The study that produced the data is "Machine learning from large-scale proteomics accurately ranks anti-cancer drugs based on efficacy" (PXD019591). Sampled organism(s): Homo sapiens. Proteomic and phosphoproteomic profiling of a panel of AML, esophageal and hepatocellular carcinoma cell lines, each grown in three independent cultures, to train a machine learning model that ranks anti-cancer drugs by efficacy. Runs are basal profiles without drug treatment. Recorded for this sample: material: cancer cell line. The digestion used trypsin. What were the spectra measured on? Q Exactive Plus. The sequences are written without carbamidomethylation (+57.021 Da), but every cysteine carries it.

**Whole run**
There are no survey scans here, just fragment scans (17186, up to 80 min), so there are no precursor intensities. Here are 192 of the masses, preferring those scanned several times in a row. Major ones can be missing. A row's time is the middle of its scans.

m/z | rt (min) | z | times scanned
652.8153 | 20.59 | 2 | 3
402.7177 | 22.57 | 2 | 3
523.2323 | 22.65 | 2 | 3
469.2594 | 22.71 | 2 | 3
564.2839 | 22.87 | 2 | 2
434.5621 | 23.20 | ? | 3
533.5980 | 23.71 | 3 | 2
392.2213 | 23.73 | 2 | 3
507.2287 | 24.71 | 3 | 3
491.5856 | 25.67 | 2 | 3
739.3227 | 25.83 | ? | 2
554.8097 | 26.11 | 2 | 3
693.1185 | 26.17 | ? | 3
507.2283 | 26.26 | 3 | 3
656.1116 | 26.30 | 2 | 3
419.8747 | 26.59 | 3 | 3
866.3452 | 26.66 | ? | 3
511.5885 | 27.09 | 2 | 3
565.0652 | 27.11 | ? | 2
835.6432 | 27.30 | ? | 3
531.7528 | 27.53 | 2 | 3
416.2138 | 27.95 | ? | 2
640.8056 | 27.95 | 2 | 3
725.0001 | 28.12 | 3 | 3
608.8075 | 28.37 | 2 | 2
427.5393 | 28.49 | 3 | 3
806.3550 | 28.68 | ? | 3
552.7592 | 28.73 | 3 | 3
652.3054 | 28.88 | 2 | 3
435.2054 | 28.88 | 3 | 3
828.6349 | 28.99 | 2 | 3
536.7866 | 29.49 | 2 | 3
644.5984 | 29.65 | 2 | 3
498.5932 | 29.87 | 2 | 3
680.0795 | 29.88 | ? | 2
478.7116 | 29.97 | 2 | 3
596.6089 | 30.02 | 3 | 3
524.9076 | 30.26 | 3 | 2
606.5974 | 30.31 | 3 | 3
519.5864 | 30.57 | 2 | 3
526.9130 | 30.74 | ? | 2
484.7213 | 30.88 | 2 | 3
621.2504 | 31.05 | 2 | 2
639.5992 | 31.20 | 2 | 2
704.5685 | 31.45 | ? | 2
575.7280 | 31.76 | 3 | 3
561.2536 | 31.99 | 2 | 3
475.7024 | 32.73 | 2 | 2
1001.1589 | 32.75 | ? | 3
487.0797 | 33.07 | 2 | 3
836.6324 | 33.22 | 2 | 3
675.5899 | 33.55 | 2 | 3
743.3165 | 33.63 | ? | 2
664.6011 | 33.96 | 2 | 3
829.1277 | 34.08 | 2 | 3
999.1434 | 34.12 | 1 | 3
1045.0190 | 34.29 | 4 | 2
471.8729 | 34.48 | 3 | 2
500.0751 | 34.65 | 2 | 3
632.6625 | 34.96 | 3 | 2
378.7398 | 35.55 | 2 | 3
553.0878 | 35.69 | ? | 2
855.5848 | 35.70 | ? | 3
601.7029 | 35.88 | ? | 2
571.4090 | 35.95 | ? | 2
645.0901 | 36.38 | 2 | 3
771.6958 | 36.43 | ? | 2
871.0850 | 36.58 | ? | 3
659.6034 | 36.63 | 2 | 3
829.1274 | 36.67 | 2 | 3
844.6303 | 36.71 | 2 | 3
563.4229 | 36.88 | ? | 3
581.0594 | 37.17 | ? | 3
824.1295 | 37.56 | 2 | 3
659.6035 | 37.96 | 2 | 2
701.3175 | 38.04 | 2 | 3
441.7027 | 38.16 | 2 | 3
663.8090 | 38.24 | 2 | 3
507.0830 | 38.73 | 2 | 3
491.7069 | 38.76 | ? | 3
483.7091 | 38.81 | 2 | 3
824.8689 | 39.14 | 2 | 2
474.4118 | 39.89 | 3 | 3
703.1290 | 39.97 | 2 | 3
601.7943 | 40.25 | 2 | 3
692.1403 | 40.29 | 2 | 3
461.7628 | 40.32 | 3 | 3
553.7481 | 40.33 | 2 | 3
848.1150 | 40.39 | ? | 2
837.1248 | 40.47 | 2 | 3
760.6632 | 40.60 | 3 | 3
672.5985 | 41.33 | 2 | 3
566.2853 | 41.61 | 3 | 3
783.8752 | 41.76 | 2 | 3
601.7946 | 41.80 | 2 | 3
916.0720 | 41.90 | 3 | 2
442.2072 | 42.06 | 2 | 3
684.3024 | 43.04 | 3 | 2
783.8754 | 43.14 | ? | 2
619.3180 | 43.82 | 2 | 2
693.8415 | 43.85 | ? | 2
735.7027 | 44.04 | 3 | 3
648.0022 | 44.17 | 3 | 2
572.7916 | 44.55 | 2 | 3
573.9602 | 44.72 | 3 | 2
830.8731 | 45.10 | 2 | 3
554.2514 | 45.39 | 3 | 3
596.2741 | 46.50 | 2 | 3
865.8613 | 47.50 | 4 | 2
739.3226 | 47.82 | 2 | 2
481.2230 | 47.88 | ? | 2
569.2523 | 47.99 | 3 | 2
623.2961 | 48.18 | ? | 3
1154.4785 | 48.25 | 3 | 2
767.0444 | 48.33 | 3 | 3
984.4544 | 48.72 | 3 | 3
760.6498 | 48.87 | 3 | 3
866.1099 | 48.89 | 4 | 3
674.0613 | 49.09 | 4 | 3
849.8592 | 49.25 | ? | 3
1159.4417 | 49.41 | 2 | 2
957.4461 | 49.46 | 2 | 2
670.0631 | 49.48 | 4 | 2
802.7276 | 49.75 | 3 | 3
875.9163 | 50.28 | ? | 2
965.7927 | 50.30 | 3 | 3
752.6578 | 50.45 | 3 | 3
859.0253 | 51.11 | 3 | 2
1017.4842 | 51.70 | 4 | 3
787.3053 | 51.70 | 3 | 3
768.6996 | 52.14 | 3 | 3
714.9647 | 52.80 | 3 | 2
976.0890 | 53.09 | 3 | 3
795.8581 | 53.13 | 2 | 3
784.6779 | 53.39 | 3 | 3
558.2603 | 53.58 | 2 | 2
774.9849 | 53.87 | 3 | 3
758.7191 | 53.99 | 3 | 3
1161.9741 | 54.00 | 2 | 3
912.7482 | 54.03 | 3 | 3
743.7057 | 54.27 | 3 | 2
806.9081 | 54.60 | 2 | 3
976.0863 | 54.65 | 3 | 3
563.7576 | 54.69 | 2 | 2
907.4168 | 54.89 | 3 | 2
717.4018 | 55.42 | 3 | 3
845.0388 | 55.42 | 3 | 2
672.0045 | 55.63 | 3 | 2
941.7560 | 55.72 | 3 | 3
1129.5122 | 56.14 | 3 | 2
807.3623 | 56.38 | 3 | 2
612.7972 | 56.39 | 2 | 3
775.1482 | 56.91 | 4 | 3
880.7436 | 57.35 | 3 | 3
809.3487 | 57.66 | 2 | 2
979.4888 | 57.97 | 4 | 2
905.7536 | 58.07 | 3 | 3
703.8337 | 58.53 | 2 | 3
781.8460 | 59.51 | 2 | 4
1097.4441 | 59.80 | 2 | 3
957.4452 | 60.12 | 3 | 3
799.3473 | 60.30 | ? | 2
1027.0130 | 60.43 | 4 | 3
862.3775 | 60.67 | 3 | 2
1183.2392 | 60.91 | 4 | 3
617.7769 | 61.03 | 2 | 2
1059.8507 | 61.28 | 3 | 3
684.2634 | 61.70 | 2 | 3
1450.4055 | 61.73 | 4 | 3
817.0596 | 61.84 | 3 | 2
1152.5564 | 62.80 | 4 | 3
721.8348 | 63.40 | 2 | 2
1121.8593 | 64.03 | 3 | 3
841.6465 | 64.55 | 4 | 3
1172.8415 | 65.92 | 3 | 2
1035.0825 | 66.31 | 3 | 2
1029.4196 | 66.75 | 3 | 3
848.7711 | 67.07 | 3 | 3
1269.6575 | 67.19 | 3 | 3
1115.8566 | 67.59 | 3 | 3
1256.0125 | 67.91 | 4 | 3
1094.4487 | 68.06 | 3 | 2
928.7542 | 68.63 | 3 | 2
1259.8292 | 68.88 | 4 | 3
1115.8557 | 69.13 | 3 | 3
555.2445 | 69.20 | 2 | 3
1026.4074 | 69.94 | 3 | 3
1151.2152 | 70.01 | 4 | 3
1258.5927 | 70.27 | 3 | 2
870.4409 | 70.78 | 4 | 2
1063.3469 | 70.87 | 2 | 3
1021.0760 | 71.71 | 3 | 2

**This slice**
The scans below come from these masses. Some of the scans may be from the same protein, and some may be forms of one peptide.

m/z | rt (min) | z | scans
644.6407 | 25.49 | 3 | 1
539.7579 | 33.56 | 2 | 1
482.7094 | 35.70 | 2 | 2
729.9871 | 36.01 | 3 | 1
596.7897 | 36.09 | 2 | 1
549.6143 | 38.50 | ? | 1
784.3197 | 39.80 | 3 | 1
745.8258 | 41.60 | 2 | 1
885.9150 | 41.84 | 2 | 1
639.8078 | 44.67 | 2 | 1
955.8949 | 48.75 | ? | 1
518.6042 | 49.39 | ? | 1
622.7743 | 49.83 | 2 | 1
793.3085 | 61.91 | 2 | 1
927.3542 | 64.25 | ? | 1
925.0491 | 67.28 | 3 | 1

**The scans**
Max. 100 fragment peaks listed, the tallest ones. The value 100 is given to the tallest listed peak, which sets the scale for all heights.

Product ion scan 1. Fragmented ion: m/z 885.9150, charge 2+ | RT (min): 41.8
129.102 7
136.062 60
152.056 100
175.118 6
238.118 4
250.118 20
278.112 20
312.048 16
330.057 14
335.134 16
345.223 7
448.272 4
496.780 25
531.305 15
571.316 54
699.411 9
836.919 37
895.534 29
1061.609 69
Fragment assignments:
m/z 175.118: y(1)
m/z 345.223: y(3)
m/z 571.316: y(5)
m/z 699.411: y(6)
m/z 895.534: y(8)
m/z 448.272: y(8)^2
m/z 278.112: b(2)
m/z 335.134: b(3)
m/z 1061.609: y(10)-98
m/z 531.305: y(10)-98^2
m/z 250.118: a(2)
m/z 836.919: precursor-98^2
Call: NYGYNPS(+79.97)PVKPEGLR - 99%
Protein: Histone-lysine N-methyltransferase SETDB1 (SETDB1, Q15047)

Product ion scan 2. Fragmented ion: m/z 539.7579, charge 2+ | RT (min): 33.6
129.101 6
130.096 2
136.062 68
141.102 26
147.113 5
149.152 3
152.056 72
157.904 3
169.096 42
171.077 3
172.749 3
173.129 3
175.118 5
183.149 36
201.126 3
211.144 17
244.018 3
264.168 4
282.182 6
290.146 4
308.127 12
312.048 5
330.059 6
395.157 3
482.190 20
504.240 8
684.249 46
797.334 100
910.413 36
Fragment assignments: no assignments
Call: no reliable match

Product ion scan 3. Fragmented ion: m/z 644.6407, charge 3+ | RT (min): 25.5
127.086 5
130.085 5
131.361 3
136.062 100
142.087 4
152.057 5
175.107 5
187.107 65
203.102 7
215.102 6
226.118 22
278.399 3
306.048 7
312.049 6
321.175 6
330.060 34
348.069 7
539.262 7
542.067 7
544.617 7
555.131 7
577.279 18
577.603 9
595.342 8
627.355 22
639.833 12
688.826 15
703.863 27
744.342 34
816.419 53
Fragment assignments:
m/z 627.355: y(6)
m/z 688.826: y(14)^2
m/z 577.279: y(17)^3
m/z 203.102: b(2)
m/z 639.833: y(14)-98^2
m/z 703.863: y(15)-98^2
m/z 744.342: y(15)-17^2
m/z 816.419: y(17)-98^2
m/z 175.107: a(2)
Call: TTPQQGASGPGRS(+79.97)PVGQAR - 50% or TTPQQGAS(+79.97)GPGRSPVGQAR - 10%
Protein: Rho guanine nucleotide exchange factor 5 (ARHGEF5, Q12774), if the peptide is right

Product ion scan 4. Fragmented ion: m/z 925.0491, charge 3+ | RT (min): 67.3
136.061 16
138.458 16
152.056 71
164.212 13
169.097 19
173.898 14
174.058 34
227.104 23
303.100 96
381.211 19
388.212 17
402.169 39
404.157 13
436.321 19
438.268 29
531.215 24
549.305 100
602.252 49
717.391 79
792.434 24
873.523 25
Fragment assignments:
m/z 381.211: y(3)
m/z 549.305: y(5)
m/z 717.391: y(7)
m/z 174.058: b(1)
m/z 303.100: b(2)
m/z 402.169: b(3)
m/z 531.215: b(4)
m/z 602.252: b(5)
m/z 169.097: int PA
Call: (+42.01)-MEVEAVCGGAGEVEAQDS(+79.97)DPAPAFSK - 90%
Protein: Replication factor C subunit 2 (RFC2, P35250)

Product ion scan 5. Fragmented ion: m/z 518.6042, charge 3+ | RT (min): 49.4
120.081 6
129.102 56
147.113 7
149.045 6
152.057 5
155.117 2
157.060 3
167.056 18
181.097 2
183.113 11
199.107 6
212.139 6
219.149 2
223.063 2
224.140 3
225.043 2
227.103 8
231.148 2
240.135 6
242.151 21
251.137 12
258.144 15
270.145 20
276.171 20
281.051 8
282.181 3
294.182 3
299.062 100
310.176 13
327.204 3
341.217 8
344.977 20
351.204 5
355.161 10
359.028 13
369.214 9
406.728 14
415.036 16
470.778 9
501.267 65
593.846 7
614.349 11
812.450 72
Fragment assignments:
m/z 147.113: y(1)
m/z 501.267: y(4)
m/z 251.137: y(4)^2
m/z 614.349: y(5)
m/z 812.450: y(7)
m/z 406.728: y(7)^2
m/z 470.778: y(8)^2
m/z 593.846: y(10)^2
m/z 129.102: y(1)-18
m/z 258.144: y(2)-17
m/z 157.060: b(2)-98
m/z 270.145: b(3)-98
m/z 369.214: b(4)-98
m/z 327.204: int KPT
m/z 355.161: int PEQ
m/z 120.081: F immonium
Call: SS(+79.97)LVFKPTLPEQK - 55% or S(+79.97)SLVFKPTLPEQK - 40%
Protein: Protein FAM83B (FAM83B, Q5T0W9)

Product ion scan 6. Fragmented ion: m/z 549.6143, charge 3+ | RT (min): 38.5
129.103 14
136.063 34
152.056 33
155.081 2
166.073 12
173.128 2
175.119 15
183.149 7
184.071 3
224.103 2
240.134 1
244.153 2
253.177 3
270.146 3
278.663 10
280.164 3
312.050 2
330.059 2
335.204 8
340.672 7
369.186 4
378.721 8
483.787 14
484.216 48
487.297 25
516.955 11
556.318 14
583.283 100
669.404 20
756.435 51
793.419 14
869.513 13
Fragment assignments:
m/z 175.119: y(1)
m/z 487.297: y(4)
m/z 244.153: y(4)^2
m/z 369.186: b(3)
m/z 484.216: b(4)
m/z 583.283: b(5)
m/z 340.672: b(6)^2
m/z 793.419: b(7)
m/z 556.318: y(5)-98
m/z 278.663: y(5)-98^2
m/z 669.404: y(6)-98
m/z 335.204: y(6)-98^2
m/z 756.435: y(7)-98
m/z 378.721: y(7)-98^2
m/z 869.513: y(8)-98
m/z 483.787: y(9)-98^2
m/z 516.955: precursor-98^3
Call: RPDDVPLSLS(+79.97)PSKR - 99%
Protein: Leucine-rich repeat and WD repeat-containing protein 1 (LRWD1, Q9UFC0)

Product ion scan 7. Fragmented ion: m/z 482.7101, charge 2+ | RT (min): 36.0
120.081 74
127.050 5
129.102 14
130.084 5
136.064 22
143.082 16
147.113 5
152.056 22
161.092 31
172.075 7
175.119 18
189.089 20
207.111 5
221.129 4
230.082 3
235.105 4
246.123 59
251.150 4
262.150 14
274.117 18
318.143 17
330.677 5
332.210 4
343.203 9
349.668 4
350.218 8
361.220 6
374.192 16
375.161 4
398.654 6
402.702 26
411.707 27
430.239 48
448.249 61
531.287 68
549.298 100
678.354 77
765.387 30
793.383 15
Fragment assignments:
m/z 175.119: y(1)
m/z 262.150: y(2)
m/z 361.220: y(3)
m/z 189.089: b(2)
m/z 343.203: y(3)-18
m/z 430.239: y(4)-98
m/z 531.287: y(5)-98
m/z 678.354: y(6)-98
m/z 765.387: y(7)-98
m/z 318.143: b(3)-18
m/z 161.092: a(2)
m/z 120.081: F immonium
Call: TSFTS(+79.97)VSR - 70% or TSFT(+79.97)SVSR - 20%
Protein: Keratin, type II cytoskeletal 5 (KRT5, P13647) (or a close relative), a common contaminant

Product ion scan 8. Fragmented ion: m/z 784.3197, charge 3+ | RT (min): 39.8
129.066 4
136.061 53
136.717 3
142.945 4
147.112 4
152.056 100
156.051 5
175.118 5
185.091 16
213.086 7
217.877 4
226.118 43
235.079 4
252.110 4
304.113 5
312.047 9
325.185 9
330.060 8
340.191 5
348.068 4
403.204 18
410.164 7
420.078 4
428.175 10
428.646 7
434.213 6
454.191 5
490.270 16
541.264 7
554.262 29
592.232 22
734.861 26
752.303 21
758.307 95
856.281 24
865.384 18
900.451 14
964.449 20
Fragment assignments:
m/z 175.118: y(1)
m/z 592.232: y(4)
m/z 856.281: y(6)
m/z 428.646: y(6)^2
m/z 252.110: b(2)
m/z 403.204: b(7)^2
m/z 758.307: y(6)-98
m/z 235.079: b(2)-17
m/z 434.213: b(4)-18
m/z 325.185: int PQV
Call: NHLSPQQGGAT(+79.97)PQVPS(+79.97)PCCR - 65% or NHLS(+79.97)PQQGGATPQVPS(+79.97)PCCR - 20%
Protein: Sentrin-specific protease 3 (SENP3, Q9H4L4)

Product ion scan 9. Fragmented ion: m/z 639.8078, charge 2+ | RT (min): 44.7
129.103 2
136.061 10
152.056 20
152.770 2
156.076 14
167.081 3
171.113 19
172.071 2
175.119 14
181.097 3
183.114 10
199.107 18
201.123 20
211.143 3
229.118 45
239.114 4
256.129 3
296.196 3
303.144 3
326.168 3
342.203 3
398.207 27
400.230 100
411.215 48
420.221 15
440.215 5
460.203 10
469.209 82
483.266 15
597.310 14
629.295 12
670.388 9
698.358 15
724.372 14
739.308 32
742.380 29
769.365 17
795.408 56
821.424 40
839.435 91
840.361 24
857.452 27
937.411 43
Fragment assignments:
m/z 175.119: y(1)
m/z 400.230: y(3)
m/z 739.308: y(6)
m/z 840.361: y(7)
m/z 937.411: y(8)
m/z 469.209: y(8)^2
m/z 229.118: b(2)
m/z 342.203: b(3)
m/z 483.266: y(4)-98
m/z 742.380: y(7)-98
m/z 839.435: y(8)-98
m/z 420.221: y(8)-98^2
m/z 460.203: y(8)-18^2
m/z 201.123: a(2)
m/z 171.113: int PT-28
m/z 181.097: int PT-18
m/z 199.107: int PT
m/z 211.143: int IP
m/z 256.129: int PTG
m/z 326.168: int DIP
Call: LDIPTGTT(+79.97)PQR - 98%
Protein: Kinesin-like protein KIF11 (KIF11, P52732)

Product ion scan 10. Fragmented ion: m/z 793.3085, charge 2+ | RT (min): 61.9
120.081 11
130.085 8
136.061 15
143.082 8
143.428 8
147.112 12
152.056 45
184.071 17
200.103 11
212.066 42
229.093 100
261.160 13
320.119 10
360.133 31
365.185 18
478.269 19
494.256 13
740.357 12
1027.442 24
Fragment assignments:
m/z 147.112: y(1)
m/z 365.185: y(3)
m/z 478.269: y(4)
m/z 740.357: y(6)
m/z 229.093: b(2)
m/z 360.133: b(3)
m/z 130.085: y(1)-17
m/z 212.066: b(2)-17
m/z 120.081: F immonium
Call: NNMTAS(+79.97)M(+15.99)FDLSMK - 90% or NNMT(+79.97)ASM(+15.99)FDLSMK - 10%
Protein: Rab11 family-interacting protein 1 (RAB11FIP1, Q6WKZ4) (or a close relative)

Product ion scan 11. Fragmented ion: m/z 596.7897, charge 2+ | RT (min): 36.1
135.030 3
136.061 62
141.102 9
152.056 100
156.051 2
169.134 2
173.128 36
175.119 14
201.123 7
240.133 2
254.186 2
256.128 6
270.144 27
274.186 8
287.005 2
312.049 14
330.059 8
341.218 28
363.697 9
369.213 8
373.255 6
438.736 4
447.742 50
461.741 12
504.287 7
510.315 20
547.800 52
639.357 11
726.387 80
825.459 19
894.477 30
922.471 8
Fragment assignments:
m/z 175.119: y(1)
m/z 274.186: y(2)
m/z 373.255: y(3)
m/z 510.315: y(4)
m/z 639.357: y(5)
m/z 726.387: y(6)
m/z 363.697: y(6)^2
m/z 825.459: y(7)
m/z 201.123: b(2)
m/z 894.477: y(8)-98
m/z 447.742: y(8)-98^2
m/z 504.287: y(9)-98^2
m/z 270.144: b(3)-98
m/z 369.213: b(4)-98
m/z 173.128: a(2)
m/z 547.800: precursor-98^2
Call: SIS(+79.97)VSEHVVR - 99%
Protein: Tuberin (TSC2, P49815)

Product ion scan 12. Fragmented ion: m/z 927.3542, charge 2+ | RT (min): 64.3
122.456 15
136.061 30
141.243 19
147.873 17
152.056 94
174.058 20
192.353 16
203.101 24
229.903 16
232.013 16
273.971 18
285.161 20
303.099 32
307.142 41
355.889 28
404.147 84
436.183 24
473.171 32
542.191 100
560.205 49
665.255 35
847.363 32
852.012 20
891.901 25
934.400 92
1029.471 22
Fragment assignments:
m/z 307.142: y(2)
m/z 436.183: y(3)
m/z 665.255: y(5)
m/z 473.171: y(7)^2
m/z 174.058: b(1)
m/z 303.099: b(2)
m/z 404.147: b(3)
m/z 847.363: y(7)-98
m/z 560.205: b(5)-18
Call: (+42.01)-METSSMLSS(+79.97)LNDECK - 60% or (+42.01)-METSSMLS(+79.97)SLNDECK - 35%
Protein: Protein FAM83B (FAM83B, Q5T0W9)

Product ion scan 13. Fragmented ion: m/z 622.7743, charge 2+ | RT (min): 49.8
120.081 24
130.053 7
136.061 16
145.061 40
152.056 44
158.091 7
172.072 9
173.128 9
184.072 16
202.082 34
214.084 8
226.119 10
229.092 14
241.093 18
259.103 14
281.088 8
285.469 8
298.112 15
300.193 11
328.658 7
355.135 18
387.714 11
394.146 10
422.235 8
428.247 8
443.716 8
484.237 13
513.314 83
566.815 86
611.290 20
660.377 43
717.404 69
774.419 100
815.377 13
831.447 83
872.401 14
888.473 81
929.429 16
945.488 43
Fragment assignments:
m/z 611.290: y(5)
m/z 815.377: y(7)
m/z 872.401: y(8)
m/z 929.429: y(9)
m/z 145.061: b(2)
m/z 202.082: b(3)
m/z 259.103: b(4)
m/z 281.088: y(2)-18
m/z 300.193: y(3)-98
m/z 513.314: y(5)-98
m/z 660.377: y(6)-98
m/z 717.404: y(7)-98
m/z 774.419: y(8)-98
m/z 387.714: y(8)-98^2
m/z 831.447: y(9)-98
m/z 888.473: y(10)-98
m/z 945.488: y(11)-98
m/z 184.072: b(3)-18
m/z 241.093: b(4)-18
m/z 298.112: b(5)-18
m/z 355.135: b(6)-18
m/z 172.072: int GGG
m/z 229.092: int GGGG
m/z 120.081: F immonium
Call: SGGGGGGGFGRVS(+79.97)L - 99%
Protein: Keratin, type II cytoskeletal 5 (KRT5, P13647) (or a close relative), a common contaminant

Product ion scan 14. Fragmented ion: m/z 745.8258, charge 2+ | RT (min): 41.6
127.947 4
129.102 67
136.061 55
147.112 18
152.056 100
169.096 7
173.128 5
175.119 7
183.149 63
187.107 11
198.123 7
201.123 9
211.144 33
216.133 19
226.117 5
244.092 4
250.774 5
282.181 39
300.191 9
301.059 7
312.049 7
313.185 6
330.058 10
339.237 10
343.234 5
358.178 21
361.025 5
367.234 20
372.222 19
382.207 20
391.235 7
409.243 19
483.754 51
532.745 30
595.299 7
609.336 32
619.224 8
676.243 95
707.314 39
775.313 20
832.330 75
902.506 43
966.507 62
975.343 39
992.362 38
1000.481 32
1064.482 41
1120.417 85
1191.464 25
Fragment assignments:
m/z 175.119: y(1)
m/z 619.224: y(5)
m/z 676.243: y(6)
m/z 775.313: y(7)
m/z 832.330: y(8)
m/z 992.362: y(9)
m/z 1120.417: y(11)
m/z 1191.464: y(12)
m/z 187.107: b(2)
m/z 300.191: b(3)
m/z 975.343: y(9)-17
m/z 169.096: b(2)-18
m/z 282.181: b(3)-18
m/z 313.185: int LAGA
Call: VSLAGACGVGGY(+79.97)GSR - 99%
Protein: Keratin, type II cytoskeletal 5 (KRT5, P13647) (or a close relative), a common contaminant

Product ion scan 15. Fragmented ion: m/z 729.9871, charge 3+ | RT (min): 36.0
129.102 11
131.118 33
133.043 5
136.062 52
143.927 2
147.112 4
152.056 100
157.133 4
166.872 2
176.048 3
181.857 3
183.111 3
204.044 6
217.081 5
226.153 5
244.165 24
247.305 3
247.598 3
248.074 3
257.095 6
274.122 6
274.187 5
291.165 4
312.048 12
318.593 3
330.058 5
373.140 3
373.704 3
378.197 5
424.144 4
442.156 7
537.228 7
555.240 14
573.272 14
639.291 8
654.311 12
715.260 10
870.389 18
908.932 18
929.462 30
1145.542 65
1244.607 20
Fragment assignments:
m/z 147.112: y(1)
m/z 244.165: y(2)
m/z 929.462: y(8)
m/z 1145.542: y(10)
m/z 573.272: y(10)^2
m/z 1244.607: y(11)
m/z 274.122: b(2)
m/z 129.102: y(1)-18
m/z 226.153: y(2)-18
m/z 908.932: y(17)-98^2
m/z 133.043: C(cam) immonium
Call: LCSS(+79.97)SDTLVSEGEENQKPK - 30% or LCS(+79.97)SSDTLVSEGEENQKPK - 30% or LCSSS(+79.97)DTLVSEGEENQKPK - 25% or LCSSSDT(+79.97)LVSEGEENQKPK - 5%
Protein: Protein FAM83B (FAM83B, Q5T0W9)

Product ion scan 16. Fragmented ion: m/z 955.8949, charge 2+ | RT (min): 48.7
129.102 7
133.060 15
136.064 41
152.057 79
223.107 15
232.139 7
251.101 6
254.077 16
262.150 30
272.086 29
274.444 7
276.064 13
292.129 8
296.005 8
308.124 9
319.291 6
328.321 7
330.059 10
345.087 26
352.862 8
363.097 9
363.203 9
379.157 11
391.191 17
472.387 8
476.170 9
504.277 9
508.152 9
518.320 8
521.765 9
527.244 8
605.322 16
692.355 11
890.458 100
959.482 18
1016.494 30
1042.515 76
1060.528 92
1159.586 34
Fragment assignments:
m/z 262.150: y(2)
m/z 391.191: y(3)
m/z 504.277: y(4)
m/z 605.322: y(5)
m/z 692.355: y(6)
m/z 890.458: y(8)
m/z 276.064: b(2)
m/z 363.097: b(3)
m/z 959.482: y(9)-98
m/z 1060.528: y(10)-98
m/z 1159.586: y(11)-98
m/z 345.087: b(3)-18
m/z 508.152: b(4)-18
m/z 223.107: int SY-28
m/z 251.101: int SY
m/z 292.129: int YGA
m/z 308.124: int SYG
m/z 379.157: int SYGA
Call: DCSYGAVTS(+79.97)PTSTLESR - 98%
Protein: Protein TANC2 (TANC2, Q9HCD6)

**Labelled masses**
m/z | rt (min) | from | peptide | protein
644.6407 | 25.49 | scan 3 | TTPQQGASGPGRS(+79.97)PVGQAR (uncertain) | ARHGEF5, if the peptide is right
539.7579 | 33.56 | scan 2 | unassigned | -
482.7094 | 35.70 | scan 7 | TSFTS(+79.97)VSR (site uncertain) | KRT5 (or a close relative), a contaminant
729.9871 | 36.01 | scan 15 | LCSS(+79.97)SDTLVSEGEENQKPK (site uncertain) | FAM83B
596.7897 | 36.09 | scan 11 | SIS(+79.97)VSEHVVR | TSC2
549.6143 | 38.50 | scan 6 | RPDDVPLSLS(+79.97)PSKR | LRWD1
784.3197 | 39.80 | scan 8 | NHLSPQQGGAT(+79.97)PQVPS(+79.97)PCCR (site uncertain) | SENP3
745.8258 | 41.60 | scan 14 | VSLAGACGVGGY(+79.97)GSR | KRT5 (or a close relative), a contaminant
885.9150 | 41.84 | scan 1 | NYGYNPS(+79.97)PVKPEGLR | SETDB1
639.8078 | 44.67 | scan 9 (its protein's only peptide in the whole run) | LDIPTGTT(+79.97)PQR | KIF11 (rests on one peptide)
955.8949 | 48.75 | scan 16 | DCSYGAVTS(+79.97)PTSTLESR | TANC2
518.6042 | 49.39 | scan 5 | SS(+79.97)LVFKPTLPEQK (site uncertain) | FAM83B
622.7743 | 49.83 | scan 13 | SGGGGGGGFGRVS(+79.97)L | KRT5 (or a close relative), a contaminant
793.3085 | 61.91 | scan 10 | NNMTAS(+79.97)M(+15.99)FDLSMK (site uncertain) | RAB11FIP1 (or a close relative)
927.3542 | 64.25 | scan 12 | (+42.01)-METSSMLSS(+79.97)LNDECK (site uncertain) | FAM83B
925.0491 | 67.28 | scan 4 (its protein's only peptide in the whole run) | (+42.01)-MEVEAVCGGAGEVEAQDS(+79.97)DPAPAFSK | RFC2 (rests on one peptide)

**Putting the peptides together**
- Scans 5, 12 and 15: 3 peptides of Protein FAM83B (FAM83B, Q5T0W9). These scans cover residues 1-15, 542-554 and 800-818 of its 1011 residues.
- Scans 7, 13 and 14: 3 peptides of Keratin, type II cytoskeletal 5 (KRT5, P13647), a common contaminant. These scans cover residues 30-63 of its 590 residues.